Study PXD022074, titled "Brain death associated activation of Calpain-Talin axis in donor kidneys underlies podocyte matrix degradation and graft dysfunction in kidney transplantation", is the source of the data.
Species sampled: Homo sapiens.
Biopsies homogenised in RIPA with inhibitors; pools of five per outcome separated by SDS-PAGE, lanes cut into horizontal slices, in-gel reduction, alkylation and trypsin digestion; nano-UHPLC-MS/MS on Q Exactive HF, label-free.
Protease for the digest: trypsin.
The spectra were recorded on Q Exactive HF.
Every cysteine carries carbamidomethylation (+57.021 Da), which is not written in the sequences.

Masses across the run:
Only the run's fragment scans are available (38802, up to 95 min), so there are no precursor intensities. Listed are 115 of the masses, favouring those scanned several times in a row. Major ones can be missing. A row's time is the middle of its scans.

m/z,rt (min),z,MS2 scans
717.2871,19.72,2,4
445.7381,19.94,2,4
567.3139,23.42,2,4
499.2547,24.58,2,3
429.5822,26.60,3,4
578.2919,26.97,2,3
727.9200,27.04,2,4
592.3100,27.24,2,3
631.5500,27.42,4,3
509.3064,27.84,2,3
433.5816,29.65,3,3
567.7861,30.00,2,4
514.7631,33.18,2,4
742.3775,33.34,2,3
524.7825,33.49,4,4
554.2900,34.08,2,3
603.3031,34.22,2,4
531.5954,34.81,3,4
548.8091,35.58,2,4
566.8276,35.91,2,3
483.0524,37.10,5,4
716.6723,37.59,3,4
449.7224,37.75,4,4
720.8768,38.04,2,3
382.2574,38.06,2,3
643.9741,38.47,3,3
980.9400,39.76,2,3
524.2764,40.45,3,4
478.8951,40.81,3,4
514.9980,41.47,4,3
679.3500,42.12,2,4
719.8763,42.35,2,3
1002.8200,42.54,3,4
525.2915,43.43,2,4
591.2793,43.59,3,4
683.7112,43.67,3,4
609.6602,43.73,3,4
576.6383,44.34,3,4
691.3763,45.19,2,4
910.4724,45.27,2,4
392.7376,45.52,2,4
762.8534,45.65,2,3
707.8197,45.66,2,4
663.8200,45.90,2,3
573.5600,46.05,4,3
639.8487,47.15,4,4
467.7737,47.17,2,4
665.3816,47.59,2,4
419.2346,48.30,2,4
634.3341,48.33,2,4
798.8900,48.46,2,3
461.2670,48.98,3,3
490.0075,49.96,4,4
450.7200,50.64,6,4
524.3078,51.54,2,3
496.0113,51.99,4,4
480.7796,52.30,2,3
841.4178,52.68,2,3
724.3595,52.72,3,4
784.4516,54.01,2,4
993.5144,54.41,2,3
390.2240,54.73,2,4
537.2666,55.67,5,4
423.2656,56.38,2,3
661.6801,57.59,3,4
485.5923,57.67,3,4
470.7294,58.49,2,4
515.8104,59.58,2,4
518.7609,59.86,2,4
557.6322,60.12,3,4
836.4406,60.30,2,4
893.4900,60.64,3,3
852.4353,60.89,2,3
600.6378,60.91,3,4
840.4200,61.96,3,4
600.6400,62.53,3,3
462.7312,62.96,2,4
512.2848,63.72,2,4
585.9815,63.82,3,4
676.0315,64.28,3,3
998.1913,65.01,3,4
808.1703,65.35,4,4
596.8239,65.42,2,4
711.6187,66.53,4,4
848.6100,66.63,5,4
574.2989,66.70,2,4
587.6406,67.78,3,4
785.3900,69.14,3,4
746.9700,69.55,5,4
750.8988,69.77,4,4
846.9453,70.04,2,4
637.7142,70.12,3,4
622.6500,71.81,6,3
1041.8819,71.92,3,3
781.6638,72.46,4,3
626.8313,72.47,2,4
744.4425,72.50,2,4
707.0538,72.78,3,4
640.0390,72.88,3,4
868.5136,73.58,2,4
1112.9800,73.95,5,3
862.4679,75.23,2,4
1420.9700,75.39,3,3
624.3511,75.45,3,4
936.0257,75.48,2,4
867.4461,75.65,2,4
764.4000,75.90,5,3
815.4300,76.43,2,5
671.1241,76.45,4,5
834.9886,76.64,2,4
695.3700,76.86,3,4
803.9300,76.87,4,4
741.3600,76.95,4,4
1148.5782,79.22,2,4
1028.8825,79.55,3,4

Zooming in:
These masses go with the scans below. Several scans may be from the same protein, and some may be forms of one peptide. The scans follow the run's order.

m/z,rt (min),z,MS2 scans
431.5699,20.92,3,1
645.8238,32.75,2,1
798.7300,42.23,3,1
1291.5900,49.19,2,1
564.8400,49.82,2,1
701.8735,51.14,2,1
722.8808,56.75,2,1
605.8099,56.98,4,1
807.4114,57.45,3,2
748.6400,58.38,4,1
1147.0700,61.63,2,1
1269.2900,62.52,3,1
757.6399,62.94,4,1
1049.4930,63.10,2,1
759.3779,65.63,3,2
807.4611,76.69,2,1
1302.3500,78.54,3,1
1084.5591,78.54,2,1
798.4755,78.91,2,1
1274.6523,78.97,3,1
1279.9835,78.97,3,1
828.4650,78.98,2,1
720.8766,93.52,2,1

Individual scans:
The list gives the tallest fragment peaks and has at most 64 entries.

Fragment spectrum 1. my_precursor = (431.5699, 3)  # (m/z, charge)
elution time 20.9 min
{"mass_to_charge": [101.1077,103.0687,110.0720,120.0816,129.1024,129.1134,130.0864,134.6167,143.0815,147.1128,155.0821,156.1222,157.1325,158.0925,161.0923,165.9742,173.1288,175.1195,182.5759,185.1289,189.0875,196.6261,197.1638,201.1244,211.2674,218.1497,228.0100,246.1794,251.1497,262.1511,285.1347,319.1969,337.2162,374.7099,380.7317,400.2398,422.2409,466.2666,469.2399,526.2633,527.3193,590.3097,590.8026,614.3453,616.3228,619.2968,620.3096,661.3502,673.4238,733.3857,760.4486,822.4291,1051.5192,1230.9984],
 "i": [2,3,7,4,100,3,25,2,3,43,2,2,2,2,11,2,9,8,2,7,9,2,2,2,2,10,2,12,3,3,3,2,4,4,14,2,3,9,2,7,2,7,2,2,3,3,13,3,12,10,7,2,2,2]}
Ranking: {"LKNDNNKFTAK": "very high, 99%"}
Source protein: AN1-type zinc finger protein 1 (ZFAND1, Q8TCF1)
Matched peaks: 129.10 [y1-H2O], 147.11 [y1], 130.09 [y1-NH3], 218.15 [y2], 466.27 [y4], 590.31 [y10++], 526.26 [y9++], 120.08 [imm. F], 319.20 [y3], 1051.52 [y9], 469.24 [y8++], 201.12 [y2-NH3], 101.11 [imm. K]

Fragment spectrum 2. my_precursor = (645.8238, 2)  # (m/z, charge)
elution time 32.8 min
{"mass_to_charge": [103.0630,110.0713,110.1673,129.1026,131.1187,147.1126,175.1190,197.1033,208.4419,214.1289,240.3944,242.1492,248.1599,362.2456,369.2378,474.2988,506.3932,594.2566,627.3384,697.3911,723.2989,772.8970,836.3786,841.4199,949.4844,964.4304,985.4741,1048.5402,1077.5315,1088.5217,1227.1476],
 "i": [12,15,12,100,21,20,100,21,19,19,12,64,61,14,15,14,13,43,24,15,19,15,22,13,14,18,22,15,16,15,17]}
Ranking: {"GRLQLEACGMR": "very high, 99%"}
Source protein: Golgi phosphoprotein 3 (GOLPH3, Q9H4A6)
Matched peaks: 175.12 [y1], 594.26 [y5], 836.38 [y7], 985.47 [b9], 197.10 [b2-NH3], 723.30 [y6], 214.13 [b2], 964.43 [y8], 1077.53 [y9], 697.39 [b6]

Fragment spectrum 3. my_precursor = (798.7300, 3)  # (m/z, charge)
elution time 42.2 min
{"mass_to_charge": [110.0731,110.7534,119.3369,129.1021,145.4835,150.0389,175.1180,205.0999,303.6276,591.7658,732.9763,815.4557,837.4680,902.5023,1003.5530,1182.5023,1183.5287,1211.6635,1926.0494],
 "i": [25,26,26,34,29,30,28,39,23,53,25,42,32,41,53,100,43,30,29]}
Ranking: {"KTAAGVM[Oxidation]PSAPAIPGTNMYNTER at M+1": "low, 60%", "other": "low, 40%"}
Source protein: Cadherin-related family member 2 (CDHR2, Q9BYE9), if the peptide is right
Matched peaks: 1182.50 [y10], 591.77 [y10++], 1211.66 [b13], 175.12 [y1]

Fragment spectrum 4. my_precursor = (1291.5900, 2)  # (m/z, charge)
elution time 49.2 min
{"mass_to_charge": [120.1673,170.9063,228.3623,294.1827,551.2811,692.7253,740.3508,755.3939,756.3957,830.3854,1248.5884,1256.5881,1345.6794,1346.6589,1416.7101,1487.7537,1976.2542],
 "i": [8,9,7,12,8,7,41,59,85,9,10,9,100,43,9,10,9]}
Ranking: {"FQASEEESWAAPPPVSQPPPCNR at M+1": "low, 50%", "FQ[Deamidated]ASEEESWAAPPPVSQPPPCNR": "very low, 10%", "other": "low, 40%"}
Source protein: UNC5C-like protein (UNC5CL, Q8IV45), if the peptide is right
Matched peaks for the leading candidate: 1345.68 [y12], 740.35 [y6], 294.18 [internal PPV], 1487.75 [y14], 1416.71 [y13]

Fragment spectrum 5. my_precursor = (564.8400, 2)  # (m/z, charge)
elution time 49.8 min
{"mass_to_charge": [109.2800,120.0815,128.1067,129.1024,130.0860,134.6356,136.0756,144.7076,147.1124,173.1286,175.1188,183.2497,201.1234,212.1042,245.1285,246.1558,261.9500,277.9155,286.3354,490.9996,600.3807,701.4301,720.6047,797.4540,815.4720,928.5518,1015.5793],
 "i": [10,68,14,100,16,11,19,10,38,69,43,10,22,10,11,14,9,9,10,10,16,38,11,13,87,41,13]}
Ranking: {"LSINTQLLAR": "very high, 99%"}
Source protein: Dimethyladenosine transferase (DIMT1, Q9UNQ2)
Matched peaks: 815.47 [y7], 173.13 [a2], 175.12 [y1], 928.55 [y8], 701.43 [y6], 201.12 [b2], 600.38 [y5], 246.16 [y2], 797.45 [y7-H2O], 1015.58 [y9]

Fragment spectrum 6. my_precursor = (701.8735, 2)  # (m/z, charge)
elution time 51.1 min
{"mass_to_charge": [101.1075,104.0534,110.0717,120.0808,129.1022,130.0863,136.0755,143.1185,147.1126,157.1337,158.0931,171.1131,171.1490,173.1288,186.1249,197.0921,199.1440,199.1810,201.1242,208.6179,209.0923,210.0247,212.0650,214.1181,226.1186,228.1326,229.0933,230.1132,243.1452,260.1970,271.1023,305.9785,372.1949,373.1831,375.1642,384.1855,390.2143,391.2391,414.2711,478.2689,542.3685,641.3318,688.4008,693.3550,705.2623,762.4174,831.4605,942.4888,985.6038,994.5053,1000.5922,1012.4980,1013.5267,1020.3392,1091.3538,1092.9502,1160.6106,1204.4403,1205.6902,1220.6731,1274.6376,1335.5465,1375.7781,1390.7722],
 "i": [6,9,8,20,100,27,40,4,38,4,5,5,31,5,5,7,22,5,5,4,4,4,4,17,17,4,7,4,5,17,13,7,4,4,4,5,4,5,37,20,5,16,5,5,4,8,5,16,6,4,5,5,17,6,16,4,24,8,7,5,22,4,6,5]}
Ranking: {"KNFATSLYSMIK": "very high, 99%"}
Source protein: Annexin A5 (ANXA5, P08758)
Matched peaks: 129.10 [y1-H2O], 136.08 [imm. Y], 147.11 [y1], 130.09 [y1-NH3], 1160.61 [y10], 1274.64 [y11], 478.27 [y4], 120.08 [imm. F], 226.12 [b2-NH3], 260.20 [y2], 1013.53 [y9], 641.33 [y5], 942.49 [y8], 104.05 [imm. M], 762.42 [b7], 101.11 [a1], 243.15 [b2], 173.13 [internal SL-CO], 391.24 [y3], 1012.50 [b9], 693.36 [precursor-NH3++], 201.12 [internal SL], 373.18 [b3-NH3], 994.51 [b9-H2O], 390.21 [b3]

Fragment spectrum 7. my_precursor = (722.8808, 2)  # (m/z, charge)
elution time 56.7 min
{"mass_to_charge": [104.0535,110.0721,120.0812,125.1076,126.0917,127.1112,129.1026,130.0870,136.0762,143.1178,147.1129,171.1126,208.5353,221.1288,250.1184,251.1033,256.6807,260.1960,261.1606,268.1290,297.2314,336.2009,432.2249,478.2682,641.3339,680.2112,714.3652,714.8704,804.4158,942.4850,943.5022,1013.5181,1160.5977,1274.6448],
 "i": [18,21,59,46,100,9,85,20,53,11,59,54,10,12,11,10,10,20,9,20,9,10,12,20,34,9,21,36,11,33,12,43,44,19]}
Against scan 6, the neutral mass is about 42.01 Da heavier. The peaks in common include that scan's y1, y2, y4, y5, y8, y9, y10 and y11. Moved by the same mass: that scan's b3 to 432.22, b7 to 804.42.
Ranking: {"[Acetyl]-KNFATSLYSMIK": "high, 90%"}
Source protein: Annexin A5 (ANXA5, P08758)
Matched peaks: 129.10 [y1-H2O], 147.11 [y1], 120.08 [imm. F], 171.11 [b1], 136.08 [imm. Y], 1160.60 [y10], 1013.52 [y9], 714.87 [precursor-NH3++ iso1], 641.33 [y5], 942.49 [y8], 714.37 [precursor-NH3++], 268.13 [b2-NH3], 260.20 [y2], 478.27 [y4], 130.09 [y1-NH3], 1274.64 [y11], 104.05 [imm. M], 432.22 [b3], 143.12 [a1], 804.42 [b7], 251.10 [internal YS]

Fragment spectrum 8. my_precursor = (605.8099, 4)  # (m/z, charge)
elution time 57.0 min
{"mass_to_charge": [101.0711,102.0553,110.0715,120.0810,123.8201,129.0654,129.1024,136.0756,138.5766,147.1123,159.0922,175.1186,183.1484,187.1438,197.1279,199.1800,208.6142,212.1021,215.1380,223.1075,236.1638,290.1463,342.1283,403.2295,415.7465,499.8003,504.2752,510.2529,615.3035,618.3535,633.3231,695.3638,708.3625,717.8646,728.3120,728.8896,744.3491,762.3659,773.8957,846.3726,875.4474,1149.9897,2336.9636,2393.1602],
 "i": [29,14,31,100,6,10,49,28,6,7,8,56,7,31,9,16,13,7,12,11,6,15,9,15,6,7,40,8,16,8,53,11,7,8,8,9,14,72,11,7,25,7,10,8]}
Ranking: {"KVFDKYMTISGFQIEETIDR": "high, 90%"}
Source protein: Annexin A5 (ANXA5, P08758)
Matched peaks: 120.08 [imm. F], 762.37 [y6], 175.12 [y1], 633.32 [y5], 504.28 [y4], 187.14 [internal TI-CO], 101.07 [imm. Q], 136.08 [imm. Y], 875.45 [y7], 615.30 [y5-H2O], 290.15 [y2], 403.23 [y3], 102.06 [imm. E], 744.35 [y6-H2O], 215.14 [internal TI], 695.36 [y12-H2O++], 197.13 [internal TI-H2O], 618.35 [b5]

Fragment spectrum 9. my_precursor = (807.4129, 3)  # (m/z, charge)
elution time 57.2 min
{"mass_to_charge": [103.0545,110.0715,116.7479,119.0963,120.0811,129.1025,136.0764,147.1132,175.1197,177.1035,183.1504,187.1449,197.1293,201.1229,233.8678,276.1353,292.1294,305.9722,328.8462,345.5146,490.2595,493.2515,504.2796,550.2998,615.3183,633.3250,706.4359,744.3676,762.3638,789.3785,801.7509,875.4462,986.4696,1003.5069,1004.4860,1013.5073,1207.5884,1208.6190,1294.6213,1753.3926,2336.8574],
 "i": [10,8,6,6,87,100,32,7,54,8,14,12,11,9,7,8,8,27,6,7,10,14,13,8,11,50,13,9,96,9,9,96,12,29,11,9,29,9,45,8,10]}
The same neutral mass as scan 8, at another charge and at about the same time. Recurring here: that scan's y1, y4, y5, y6 and y7.
Ranking: {"KVFDKYMTISGFQIEETIDR": "very high, 99%"}
Source protein: Annexin A5 (ANXA5, P08758)
Matched peaks: 762.36 [y6], 875.45 [y7], 120.08 [imm. F], 175.12 [y1], 633.33 [y5], 1294.62 [y11], 136.08 [imm. Y], 1207.59 [y10], 1003.51 [y8], 493.25 [y8-H2O++], 504.28 [y4], 986.47 [y8-NH3], 615.32 [y5-H2O], 490.26 [b4], 801.75 [precursor-NH3+++], 201.12 [internal IS], 1013.51 [b8], 276.14 [internal FQ], 292.13 [internal SGF]

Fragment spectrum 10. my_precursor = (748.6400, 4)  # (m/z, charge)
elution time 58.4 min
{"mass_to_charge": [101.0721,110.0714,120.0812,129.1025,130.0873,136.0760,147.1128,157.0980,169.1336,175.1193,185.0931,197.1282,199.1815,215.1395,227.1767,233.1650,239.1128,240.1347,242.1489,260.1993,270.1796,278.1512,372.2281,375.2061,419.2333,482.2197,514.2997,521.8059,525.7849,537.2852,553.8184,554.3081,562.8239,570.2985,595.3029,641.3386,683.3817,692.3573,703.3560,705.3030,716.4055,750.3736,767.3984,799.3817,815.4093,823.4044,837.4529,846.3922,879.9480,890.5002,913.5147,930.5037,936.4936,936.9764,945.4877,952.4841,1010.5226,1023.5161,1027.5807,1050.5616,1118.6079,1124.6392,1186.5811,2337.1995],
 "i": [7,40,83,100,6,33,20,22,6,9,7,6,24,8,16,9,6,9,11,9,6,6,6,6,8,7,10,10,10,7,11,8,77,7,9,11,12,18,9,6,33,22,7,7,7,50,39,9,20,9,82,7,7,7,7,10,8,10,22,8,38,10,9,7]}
Ranking: {"GVLTTEKQNFLLFDMTTHPLTNNNIK at M+2": "low, 40%", "GVLTTEKQN[Deamidated]FLLFDMTTHPLTNNNIK at M+1": "low, 40%", "GVLTTEKQ[Deamidated]NFLLFDMTTHPLTNNNIK at M+1": "very low, 10%"}
Source protein: Golgi phosphoprotein 3 (GOLPH3, Q9H4A6)
Matched peaks for the leading candidate: 129.10 [a2], 120.08 [imm. F], 913.51 [y8], 823.40 [y14++], 110.07 [imm. H], 199.18 [internal LL-CO], 157.10 [b2], 147.11 [y1], 879.95 [y15++], 692.36 [y12++], 227.18 [internal LL], 525.78 [y9++], 260.20 [y2], 215.14 [internal LT], 1050.56 [y9], 936.49 [y16++], 101.07 [imm. Q], 375.21 [internal NFL], 239.11 [internal TH], 197.13 [internal LT-H2O], 130.09 [y1-NH3], 270.18 [b3]

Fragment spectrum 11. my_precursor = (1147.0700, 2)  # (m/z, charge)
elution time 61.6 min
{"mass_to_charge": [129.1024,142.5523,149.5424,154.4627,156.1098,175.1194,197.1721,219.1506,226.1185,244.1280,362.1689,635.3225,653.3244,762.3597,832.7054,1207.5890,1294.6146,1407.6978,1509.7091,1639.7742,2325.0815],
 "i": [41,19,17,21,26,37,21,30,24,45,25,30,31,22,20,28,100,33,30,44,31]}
Ranking: {"VFDKYMTISGFQIEETIDR at M+1": "high, 90%"}
Source protein: Annexin A5 (ANXA5, P08758)
Matched peaks: 1294.61 [y11], 244.13 [internal DK], 1639.77 [y14], 175.12 [y1], 1407.70 [y12], 653.32 [b5], 219.15 [a2], 635.32 [b5-H2O], 1207.59 [y10], 362.17 [b3], 762.36 [y6]

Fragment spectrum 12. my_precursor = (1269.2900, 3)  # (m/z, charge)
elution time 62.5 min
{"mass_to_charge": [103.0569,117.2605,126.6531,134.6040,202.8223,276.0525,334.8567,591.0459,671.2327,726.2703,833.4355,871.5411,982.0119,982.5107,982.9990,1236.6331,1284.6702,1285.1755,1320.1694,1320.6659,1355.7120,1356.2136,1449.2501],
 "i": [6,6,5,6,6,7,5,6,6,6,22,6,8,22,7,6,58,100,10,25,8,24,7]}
Ranking: {"FQASEEESWAAPPPVSQPPPCN[Deamidated]RLPPELFEQLR at M+1": "low, 45%", "FQASEEESWAAPPPVSQPPPCNRLPPELFEQ[Deamidated]LR at M+1": "very low, 10%", "other": "low, 45%"}
Source protein: UNC5C-like protein (UNC5CL, Q8IV45), if the peptide is right
Matched peaks for the leading candidate: 1285.18 [y22++], 1320.67 [y23++], 1356.21 [y24++], 982.51 [y16++], 1449.25 [y25++], 1236.63 [y21++]

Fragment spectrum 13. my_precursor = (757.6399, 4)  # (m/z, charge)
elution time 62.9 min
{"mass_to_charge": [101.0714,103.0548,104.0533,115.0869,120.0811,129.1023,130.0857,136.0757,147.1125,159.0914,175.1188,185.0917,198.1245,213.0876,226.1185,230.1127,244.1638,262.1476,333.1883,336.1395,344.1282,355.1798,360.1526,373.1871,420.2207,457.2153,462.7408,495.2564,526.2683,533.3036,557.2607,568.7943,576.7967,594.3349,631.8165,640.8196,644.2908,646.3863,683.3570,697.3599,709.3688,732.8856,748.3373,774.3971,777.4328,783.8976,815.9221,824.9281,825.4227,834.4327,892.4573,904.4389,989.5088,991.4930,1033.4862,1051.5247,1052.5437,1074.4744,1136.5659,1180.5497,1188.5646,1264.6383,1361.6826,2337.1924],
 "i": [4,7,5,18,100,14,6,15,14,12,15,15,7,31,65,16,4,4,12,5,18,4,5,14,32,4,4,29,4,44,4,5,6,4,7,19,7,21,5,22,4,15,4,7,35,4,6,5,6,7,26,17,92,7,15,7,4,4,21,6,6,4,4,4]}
Ranking: {"GTLKGHN[Deamidated]GWVTQIATTPQFPDMILSASR": "very high, 98%"}
Source protein: Small ribosomal subunit protein RACK1 (RACK1, P63244)
Matched peaks: 120.08 [imm. F], 989.51 [y9], 226.12 [internal PQ], 533.30 [y5], 777.43 [y7], 420.22 [y4], 213.09 [internal PD], 495.26 [y9++], 892.46 [y8], 697.36 [b13++], 1136.57 [y10], 646.39 [y6], 640.82 [b12++], 344.13 [internal PDM], 230.11 [internal TQ], 185.09 [internal PD-CO], 732.89 [b14++], 175.12 [y1], 373.19 [internal PQF], 333.19 [y3], 159.09 [imm. W], 774.40 [b15-H2O++], 631.82 [b12-H2O++], 198.12 [internal PQ-CO], 1051.52 [b10], 825.42 [b16-NH3++], 576.80 [b11++], 104.05 [imm. M], 824.93 [b16-H2O++], 568.79 [y10++], 360.15 [internal FPD], 1361.68 [y12], 526.27 [b10++], 244.16 [a3], 1264.64 [y11], 101.07 [imm. Q], 594.33 [b6], 262.15 [y2], 709.37 [b7], 355.18 [b7++]

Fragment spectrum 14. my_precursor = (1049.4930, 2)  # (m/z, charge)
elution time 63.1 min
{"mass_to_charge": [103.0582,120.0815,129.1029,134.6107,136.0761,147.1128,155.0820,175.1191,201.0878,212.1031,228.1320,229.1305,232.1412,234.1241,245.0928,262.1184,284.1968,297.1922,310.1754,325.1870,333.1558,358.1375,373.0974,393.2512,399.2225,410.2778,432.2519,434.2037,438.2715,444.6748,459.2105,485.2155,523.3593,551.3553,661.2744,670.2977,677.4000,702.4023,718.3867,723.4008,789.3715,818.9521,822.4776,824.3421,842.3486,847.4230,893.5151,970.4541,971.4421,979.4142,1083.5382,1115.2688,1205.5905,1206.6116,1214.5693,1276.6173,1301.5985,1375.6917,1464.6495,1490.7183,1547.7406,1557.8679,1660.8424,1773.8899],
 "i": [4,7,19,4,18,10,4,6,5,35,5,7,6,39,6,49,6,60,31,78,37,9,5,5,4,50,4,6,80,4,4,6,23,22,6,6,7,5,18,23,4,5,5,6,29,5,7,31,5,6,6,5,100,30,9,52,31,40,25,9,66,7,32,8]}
Ranking: {"NFATSLYSMIKGDTSGDYK": "very high, 99%"}
Source protein: Annexin A5 (ANXA5, P08758)
Matched peaks: 262.12 [b2], 234.12 [a2], 333.16 [b3], 970.45 [y9], 310.18 [y2], 1301.60 [y12], 842.35 [y8], 1464.65 [y13], 129.10 [y1-H2O], 136.08 [imm. Y], 147.11 [y1], 1214.57 [y11], 120.08 [imm. F], 670.30 [y6], 434.20 [b4], 245.09 [b2-NH3], 1083.54 [y10], 824.34 [y8-H2O], 789.37 [y14++]

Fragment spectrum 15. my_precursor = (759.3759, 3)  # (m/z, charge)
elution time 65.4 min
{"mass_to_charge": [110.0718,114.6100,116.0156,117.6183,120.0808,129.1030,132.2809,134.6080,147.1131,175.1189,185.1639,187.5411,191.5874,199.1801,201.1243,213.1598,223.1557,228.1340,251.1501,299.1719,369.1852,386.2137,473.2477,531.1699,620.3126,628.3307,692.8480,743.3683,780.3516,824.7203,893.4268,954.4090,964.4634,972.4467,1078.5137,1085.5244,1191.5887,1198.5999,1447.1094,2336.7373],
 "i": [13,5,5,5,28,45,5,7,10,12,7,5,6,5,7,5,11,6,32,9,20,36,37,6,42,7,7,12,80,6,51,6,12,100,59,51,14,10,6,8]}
Ranking: {"HLYTLDGGDIINALCFSPNR": "very high, 99%"}
Source protein: Small ribosomal subunit protein RACK1 (RACK1, P63244)
Matched peaks: 972.45 [b9], 780.35 [y6], 1078.51 [y9], 893.43 [y7], 1085.52 [b10], 620.31 [y5], 473.25 [y4], 386.21 [y3], 251.15 [b2], 120.08 [imm. F], 369.19 [y3-NH3], 1191.59 [y10], 110.07 [imm. H], 964.46 [y8], 175.12 [y1], 743.37 [b6], 223.16 [a2], 1198.60 [b11], 299.17 [internal INA], 228.13 [internal IN]

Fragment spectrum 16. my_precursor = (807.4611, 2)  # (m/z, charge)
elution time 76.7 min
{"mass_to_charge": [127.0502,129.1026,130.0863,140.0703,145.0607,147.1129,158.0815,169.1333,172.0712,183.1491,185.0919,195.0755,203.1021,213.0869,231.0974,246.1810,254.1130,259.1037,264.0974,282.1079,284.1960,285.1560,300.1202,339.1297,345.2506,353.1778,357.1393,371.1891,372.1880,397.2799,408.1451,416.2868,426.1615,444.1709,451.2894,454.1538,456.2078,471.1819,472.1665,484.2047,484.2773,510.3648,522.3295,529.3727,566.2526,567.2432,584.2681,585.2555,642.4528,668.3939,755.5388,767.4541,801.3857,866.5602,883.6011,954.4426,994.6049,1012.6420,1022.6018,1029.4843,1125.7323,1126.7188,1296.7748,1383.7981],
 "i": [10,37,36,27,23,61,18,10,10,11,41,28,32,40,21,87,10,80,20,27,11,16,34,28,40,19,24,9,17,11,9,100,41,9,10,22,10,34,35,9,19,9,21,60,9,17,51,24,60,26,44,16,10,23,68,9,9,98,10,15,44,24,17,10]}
Ranking: {"ETSGNLEQLLLAVVK": "very high, 99%"}
Source protein: Annexin A5 (ANXA5, P08758)
Matched peaks: 416.29 [y4], 1012.64 [y9], 246.18 [y2], 259.10 [internal SGN], 883.60 [y8], 147.11 [y1], 529.37 [y5], 642.45 [y6], 584.27 [b6-H2O], 1125.73 [y10], 755.54 [y7], 213.09 [b2-H2O], 345.25 [y3], 129.10 [y1-H2O], 130.09 [y1-NH3], 472.17 [b5-NH3], 471.18 [b5-H2O], 300.12 [b3-H2O], 203.10 [a2], 357.14 [b4-H2O], 585.26 [b6-NH3], 866.56 [y8-NH3], 145.06 [internal SG], 231.10 [b2], 484.28 [internal LEQL], 1296.77 [y12], 372.19 [internal SGNL], 285.16 [internal GNL], 397.28 [internal LLAV], 284.20 [internal LAV], 172.07 [internal GN], 1383.80 [y13], 127.05 [internal SG-H2O], 954.44 [b9-H2O]

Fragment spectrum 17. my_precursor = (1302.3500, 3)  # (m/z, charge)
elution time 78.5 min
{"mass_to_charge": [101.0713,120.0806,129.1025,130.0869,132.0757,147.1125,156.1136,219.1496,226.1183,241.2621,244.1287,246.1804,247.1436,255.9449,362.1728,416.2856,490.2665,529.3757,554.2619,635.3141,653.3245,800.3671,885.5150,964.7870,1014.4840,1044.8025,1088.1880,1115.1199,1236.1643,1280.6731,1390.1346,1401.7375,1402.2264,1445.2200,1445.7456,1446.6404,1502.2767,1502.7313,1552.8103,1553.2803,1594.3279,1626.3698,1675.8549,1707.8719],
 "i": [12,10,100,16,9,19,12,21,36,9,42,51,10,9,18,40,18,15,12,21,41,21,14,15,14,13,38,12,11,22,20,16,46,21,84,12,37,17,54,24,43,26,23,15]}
Ranking: {"VFDKYM[Oxidation]TISGFQIEETIDRETSGN[Deamidated]LEQLLLAVVK at M+1": "moderate, 75%", "VFDKYM[Oxidation]TISGFQ[Deamidated]IEETIDRETSGNLEQLLLAVVK at M+1": "very low, 10%", "other": "very low, 15%"}
Source protein: Annexin A5 (ANXA5, P08758)
Matched peaks for the leading candidate: 129.10 [y1-H2O], 1445.75 [y26++], 1552.81 [y28++], 246.18 [y2], 1402.23 [y25++], 1594.33 [y29-CH4SO++], 244.13 [internal DK], 653.32 [b5], 416.29 [y4], 1502.28 [y27++], 1626.37 [y29++], 1280.67 [precursor-CH4SO+++], 800.37 [b6], 635.31 [b5-H2O], 219.15 [a2], 1390.13 [b24++], 147.11 [y1], 490.27 [b4], 362.17 [b3], 130.09 [y1-NH3], 1707.87 [y30++], 529.38 [y5], 1014.48 [b8], 1115.12 [y20++], 101.07 [imm. Q], 554.26 [internal FDKY], 1236.16 [y22++], 120.08 [imm. F], 247.14 [b2]

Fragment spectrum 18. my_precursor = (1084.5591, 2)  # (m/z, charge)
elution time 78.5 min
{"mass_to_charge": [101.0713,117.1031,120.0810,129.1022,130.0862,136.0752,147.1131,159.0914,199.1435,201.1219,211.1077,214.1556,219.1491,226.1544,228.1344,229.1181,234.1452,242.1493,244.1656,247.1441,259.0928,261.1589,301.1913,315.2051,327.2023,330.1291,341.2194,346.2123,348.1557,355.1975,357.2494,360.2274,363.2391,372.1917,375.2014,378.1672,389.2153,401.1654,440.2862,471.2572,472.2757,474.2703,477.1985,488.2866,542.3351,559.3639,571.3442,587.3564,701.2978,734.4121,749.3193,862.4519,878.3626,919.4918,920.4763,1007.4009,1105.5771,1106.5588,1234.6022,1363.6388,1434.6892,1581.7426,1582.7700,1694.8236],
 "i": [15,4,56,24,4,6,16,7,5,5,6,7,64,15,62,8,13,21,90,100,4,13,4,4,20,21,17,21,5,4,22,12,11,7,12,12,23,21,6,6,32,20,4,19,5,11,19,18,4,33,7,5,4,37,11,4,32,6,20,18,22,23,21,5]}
Ranking: {"FVVQLFAEEWGQYVDLPK": "very high, 99%"}
Source protein: Isochorismatase domain-containing protein 1 (ISOC1, Q96CN7)
Matched peaks: 247.14 [b2], 244.17 [y2], 219.15 [a2], 228.13 [internal VQ], 120.08 [imm. F], 919.49 [y8], 734.41 [b6], 1105.58 [y9], 472.28 [y4], 129.10 [y1-H2O], 1581.74 [y13], 389.22 [internal QLF], 357.25 [y3], 1434.69 [b12], 346.21 [b3], 330.13 [internal AEE], 242.15 [internal QL], 474.27 [b4], 1234.60 [y10], 327.20 [internal VVQ], 488.29 [internal VQLF], 571.34 [y5], 587.36 [b5], 1363.64 [y11], 341.22 [internal VQL], 147.11 [y1], 226.15 [y2-H2O], 101.07 [imm. Q], 261.16 [internal LF], 378.17 [internal YVD], 229.12 [internal DL], 214.16 [internal QL-CO], 159.09 [imm. W], 136.08 [imm. Y], 440.29 [internal VVQL], 862.45 [y7], 348.16 [internal FAE], 1694.82 [y14], 199.14 [internal VV], 201.12 [internal DL-CO], 259.09 [internal EE], 477.20 [internal FAEE], 130.09 [y1-NH3]

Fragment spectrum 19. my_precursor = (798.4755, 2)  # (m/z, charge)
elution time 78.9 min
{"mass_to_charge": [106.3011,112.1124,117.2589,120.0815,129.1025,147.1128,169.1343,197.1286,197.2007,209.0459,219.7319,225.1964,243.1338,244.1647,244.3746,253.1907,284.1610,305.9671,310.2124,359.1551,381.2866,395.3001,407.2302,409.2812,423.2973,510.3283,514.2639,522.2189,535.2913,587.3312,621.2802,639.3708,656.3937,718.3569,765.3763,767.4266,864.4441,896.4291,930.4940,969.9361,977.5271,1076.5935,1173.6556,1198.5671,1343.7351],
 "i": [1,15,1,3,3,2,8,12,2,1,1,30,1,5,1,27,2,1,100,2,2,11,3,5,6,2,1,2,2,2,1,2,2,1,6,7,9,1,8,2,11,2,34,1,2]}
Ranking: {"[Delta:H(2)C(2)]-ILGIPVIVTEQYPK": "high, 90%"}
Source protein: Isochorismatase domain-containing protein 1 (ISOC1, Q96CN7)
Matched peaks: 310.21 [b3], 1173.66 [y10], 225.20 [a2], 253.19 [b2], 112.11 [a1], 197.13 [internal PV], 395.30 [a4], 977.53 [y8], 864.44 [y7], 169.13 [internal PV-CO], 765.38 [y6], 423.30 [b4], 244.16 [y2], 409.28 [internal PVIV], 129.10 [y1-H2O], 407.23 [y3], 147.11 [y1], 359.16 [internal TEQ], 522.22 [internal TEQY], 1343.74 [y12], 639.37 [internal PVIVTE], 510.33 [internal PVIVT], 535.29 [y4], 587.33 [y10++], 1076.59 [y9]

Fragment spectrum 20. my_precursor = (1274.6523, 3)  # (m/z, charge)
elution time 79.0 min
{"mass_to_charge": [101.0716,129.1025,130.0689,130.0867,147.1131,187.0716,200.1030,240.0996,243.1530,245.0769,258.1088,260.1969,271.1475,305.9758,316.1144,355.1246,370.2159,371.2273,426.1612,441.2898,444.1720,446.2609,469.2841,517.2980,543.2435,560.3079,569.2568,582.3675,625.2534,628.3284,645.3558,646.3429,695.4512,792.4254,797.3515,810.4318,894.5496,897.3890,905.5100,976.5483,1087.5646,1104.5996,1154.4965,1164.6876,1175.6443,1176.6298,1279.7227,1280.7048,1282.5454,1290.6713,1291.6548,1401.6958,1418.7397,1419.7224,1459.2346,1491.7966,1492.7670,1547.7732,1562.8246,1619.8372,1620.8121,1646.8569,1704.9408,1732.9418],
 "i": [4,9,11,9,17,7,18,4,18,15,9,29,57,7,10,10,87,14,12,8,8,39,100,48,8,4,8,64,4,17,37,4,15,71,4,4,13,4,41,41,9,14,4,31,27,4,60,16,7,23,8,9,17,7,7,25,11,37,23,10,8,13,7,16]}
Ranking: {"[Delta:H(2)C(2)]-MLVVLLQANRDPDAGIDEAQVEQDAQALFQAGELK": "moderate, 80%", "other": "very low, 20%"}
Source protein: Annexin A5 (ANXA5, P08758), if the peptide is right
Matched peaks: 469.28 [b4], 370.22 [b3], 792.43 [y7], 582.37 [b5], 1279.72 [b11], 271.15 [b2], 517.30 [y5], 976.55 [y9], 905.51 [y8], 446.26 [y4], 645.36 [y6], 1547.77 [y14], 1164.69 [b10], 260.20 [y2], 1175.64 [y11], 1491.80 [b13], 1290.67 [y12], 1562.82 [b14], 243.15 [a2], 200.10 [internal QA], 628.33 [y6-NH3], 147.11 [y1], 1418.74 [y13], 1732.94 [b16], 695.45 [b6], 245.08 [internal DE], 1104.60 [y10], 371.23 [y3-H2O], 1646.86 [y15], 894.55 [b8], 130.07 [a1], 316.11 [internal DEA], 130.09 [y1-NH3], 1401.70 [y13-NH3], 258.11 [internal EQ], 129.10 [y1-H2O], 569.26 [internal PDAGID], 441.29 [a4], 444.17 [internal DEAQ], 187.07 [internal DA], 1704.94 [a16], 1459.23 [b27++], 101.07 [imm. Q], 810.43 [b15++], 240.10 [internal EQ-H2O]

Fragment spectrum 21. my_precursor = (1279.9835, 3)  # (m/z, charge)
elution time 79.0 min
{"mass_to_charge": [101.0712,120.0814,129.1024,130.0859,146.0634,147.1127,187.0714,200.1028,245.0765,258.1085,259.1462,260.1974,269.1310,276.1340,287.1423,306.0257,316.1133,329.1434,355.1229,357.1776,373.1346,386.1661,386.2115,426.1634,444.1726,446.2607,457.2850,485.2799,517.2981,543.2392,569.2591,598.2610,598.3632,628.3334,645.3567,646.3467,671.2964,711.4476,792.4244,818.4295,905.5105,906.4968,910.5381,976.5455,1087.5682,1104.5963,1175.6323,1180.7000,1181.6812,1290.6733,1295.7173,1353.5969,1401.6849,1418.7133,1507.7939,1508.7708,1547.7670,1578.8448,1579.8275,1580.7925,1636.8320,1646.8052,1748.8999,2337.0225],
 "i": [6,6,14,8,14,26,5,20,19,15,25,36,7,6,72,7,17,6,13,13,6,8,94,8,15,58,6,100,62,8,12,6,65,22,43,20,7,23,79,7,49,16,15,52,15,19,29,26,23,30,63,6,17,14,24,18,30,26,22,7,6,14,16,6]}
Ranking: {"[Delta:H(2)C(2)]-M[Oxidation]LVVLLQANRDPDAGIDEAQVEQDAQALFQAGELK": "high, 85%", "other": "very low, 15%"}
Source protein: Annexin A5 (ANXA5, P08758)
Matched peaks: 485.28 [b4], 386.21 [b3], 792.42 [y7], 287.14 [b2], 598.36 [b5], 1295.72 [b11], 517.30 [y5], 446.26 [y4], 976.55 [y9], 905.51 [y8], 645.36 [y6], 260.20 [y2], 1290.67 [y12], 1547.77 [y14], 1175.63 [y11], 1578.84 [b14], 147.11 [y1], 259.15 [a2], 1507.79 [b13], 711.45 [b6], 628.33 [y6-NH3], 200.10 [internal QA], 1104.60 [y10], 245.08 [internal DE], 316.11 [internal DEA], 910.54 [b8], 1087.57 [y10-NH3], 444.17 [internal DEAQ], 258.11 [internal EQ], 129.10 [y1-H2O], 146.06 [a1], 1418.71 [y13], 355.12 [internal EQD-H2O], 357.18 [internal QVE], 569.26 [internal PDAGID], 386.17 [internal DAQA], 130.09 [y1-NH3], 818.43 [b15++], 269.13 [b2-H2O], 120.08 [imm. F], 101.07 [imm. Q], 276.13 [internal FQ], 373.13 [internal EQD], 329.14 [internal EAQ], 457.29 [a4], 187.07 [internal DA]

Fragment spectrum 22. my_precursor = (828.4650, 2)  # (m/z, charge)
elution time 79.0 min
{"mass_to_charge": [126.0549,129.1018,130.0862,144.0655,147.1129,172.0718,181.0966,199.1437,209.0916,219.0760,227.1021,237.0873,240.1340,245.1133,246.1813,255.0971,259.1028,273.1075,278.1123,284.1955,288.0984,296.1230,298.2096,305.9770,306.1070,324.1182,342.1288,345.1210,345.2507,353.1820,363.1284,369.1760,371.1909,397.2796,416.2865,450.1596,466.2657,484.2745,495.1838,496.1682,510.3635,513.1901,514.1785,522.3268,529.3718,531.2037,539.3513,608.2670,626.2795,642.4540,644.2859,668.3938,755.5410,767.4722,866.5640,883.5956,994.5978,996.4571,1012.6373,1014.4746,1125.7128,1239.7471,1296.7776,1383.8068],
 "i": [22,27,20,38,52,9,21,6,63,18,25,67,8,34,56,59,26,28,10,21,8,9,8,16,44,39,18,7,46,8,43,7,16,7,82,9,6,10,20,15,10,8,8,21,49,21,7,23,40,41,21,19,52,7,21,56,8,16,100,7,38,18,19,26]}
Relative to scan 16, the neutral mass is about 42.01 Da heavier. The peaks in common include scan 16's y5, y6, y7, y8, y9, y10, y12 and y13. Shifted by that mass: that scan's b2 to 273.11.
Ranking: {"[Acetyl]-ETSGNLEQLLLAVVK": "low, 60%", "other": "low, 40%"}
Source protein: Annexin A5 (ANXA5, P08758), if the peptide is right
Matched peaks: 1012.64 [y9], 416.29 [y4], 255.10 [b2-H2O], 246.18 [y2], 883.60 [y8], 755.54 [y7], 147.11 [y1], 529.37 [y5], 345.25 [y3], 642.45 [y6], 626.28 [b6-H2O], 1125.71 [y10], 144.07 [a1], 245.11 [a2], 273.11 [b2], 129.10 [y1-H2O], 1383.81 [y13], 259.10 [internal SGN], 644.29 [b6], 284.20 [internal LAV], 866.56 [y8-NH3], 531.20 [b5], 130.09 [y1-NH3], 1296.78 [y12], 342.13 [b3-H2O], 1239.75 [y11], 371.19 [internal LEQ], 996.46 [b9-H2O], 484.27 [internal LEQL], 172.07 [internal GN], 353.18 [internal LEQ-H2O], 513.19 [b5-H2O], 514.18 [b5-NH3], 298.21 [internal LLA], 397.28 [internal LLAV], 1014.47 [b9], 199.14 [internal VV]

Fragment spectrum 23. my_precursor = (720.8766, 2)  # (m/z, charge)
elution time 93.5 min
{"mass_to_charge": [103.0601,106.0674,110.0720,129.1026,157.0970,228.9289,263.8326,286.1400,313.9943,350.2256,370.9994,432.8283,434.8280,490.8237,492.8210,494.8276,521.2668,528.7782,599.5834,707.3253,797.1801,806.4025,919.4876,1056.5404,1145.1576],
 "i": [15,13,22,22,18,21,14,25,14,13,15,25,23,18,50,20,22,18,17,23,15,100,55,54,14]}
Ranking: {"GVEVHIVADATSSR": "very high, 99%"}
Source protein: Isochorismatase domain-containing protein 1 (ISOC1, Q96CN7)
Matched peaks: 806.40 [y8], 919.49 [y9], 1056.54 [y10], 286.14 [b3], 707.33 [y7], 521.27 [y5], 110.07 [imm. H], 129.10 [a2], 528.78 [y10++], 157.10 [b2]

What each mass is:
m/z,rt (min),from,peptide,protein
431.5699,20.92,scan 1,LKNDNNKFTAK,ZFAND1
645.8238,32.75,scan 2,GRLQLEACGMR,GOLPH3
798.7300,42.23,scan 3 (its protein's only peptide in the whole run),KTAAGVM[Oxidation]PSAPAIPGTNMYNTER at M+1 (uncertain),"CDHR2, if the peptide is right (rests on one peptide)"
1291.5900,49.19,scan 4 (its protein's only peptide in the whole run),FQASEEESWAAPPPVSQPPPCNR at M+1 (uncertain),"UNC5CL, if the peptide is right (rests on one peptide)"
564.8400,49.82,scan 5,LSINTQLLAR,DIMT1
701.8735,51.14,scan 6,KNFATSLYSMIK,ANXA5
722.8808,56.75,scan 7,[Acetyl]-KNFATSLYSMIK,ANXA5
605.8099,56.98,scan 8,KVFDKYMTISGFQIEETIDR,ANXA5
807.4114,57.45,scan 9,KVFDKYMTISGFQIEETIDR,ANXA5
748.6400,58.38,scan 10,GVLTTEKQNFLLFDMTTHPLTNNNIK at M+2 (uncertain),GOLPH3
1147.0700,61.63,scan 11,VFDKYMTISGFQIEETIDR at M+1,ANXA5
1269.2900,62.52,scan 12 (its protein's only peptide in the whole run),FQASEEESWAAPPPVSQPPPCN[Deamidated]RLPPELFEQLR at M+1 (only a guess),"UNC5CL, if the peptide is right (rests on one peptide)"
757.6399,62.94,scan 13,GTLKGHN[Deamidated]GWVTQIATTPQFPDMILSASR,RACK1
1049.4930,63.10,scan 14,NFATSLYSMIKGDTSGDYK,ANXA5
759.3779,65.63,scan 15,HLYTLDGGDIINALCFSPNR,RACK1
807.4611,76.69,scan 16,ETSGNLEQLLLAVVK,ANXA5
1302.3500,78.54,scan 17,VFDKYM[Oxidation]TISGFQIEETIDRETSGN[Deamidated]LEQLLLAVVK at M+1 (uncertain),ANXA5
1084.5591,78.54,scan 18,FVVQLFAEEWGQYVDLPK,ISOC1
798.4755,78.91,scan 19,[Delta:H(2)C(2)]-ILGIPVIVTEQYPK,ISOC1
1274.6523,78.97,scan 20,[Delta:H(2)C(2)]-MLVVLLQANRDPDAGIDEAQVEQDAQALFQAGELK (uncertain),"ANXA5, if the peptide is right"
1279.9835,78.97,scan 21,[Delta:H(2)C(2)]-M[Oxidation]LVVLLQANRDPDAGIDEAQVEQDAQALFQAGELK,ANXA5
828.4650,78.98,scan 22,[Acetyl]-ETSGNLEQLLLAVVK (uncertain),"ANXA5, if the peptide is right"
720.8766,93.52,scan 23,GVEVHIVADATSSR,ISOC1

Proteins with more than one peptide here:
- Scans 2 and 10: 2 peptides of Golgi phosphoprotein 3 (GOLPH3, Q9H4A6). These scans cover residues 101-111 and 185-210 of its 298 residues.
- Scans 6, 7, 8, 9, 11, 14, 16, 17 and 21: 7 peptides of Annexin A5 (ANXA5, P08758). These scans cover residues 152-186, 208-242 and 290-309 of its 320 residues. Scans 20 and 22 may belong here too.
- Scans 13 and 15: 2 peptides of Small ribosomal subunit protein RACK1 (RACK1, P63244). These scans cover residues 9-36 and 226-245 of its 317 residues.
- Scans 18, 19 and 23: 3 peptides of Isochorismatase domain-containing protein 1 (ISOC1, Q96CN7). These scans cover residues 68-85, 149-162 and 227-240 of its 298 residues.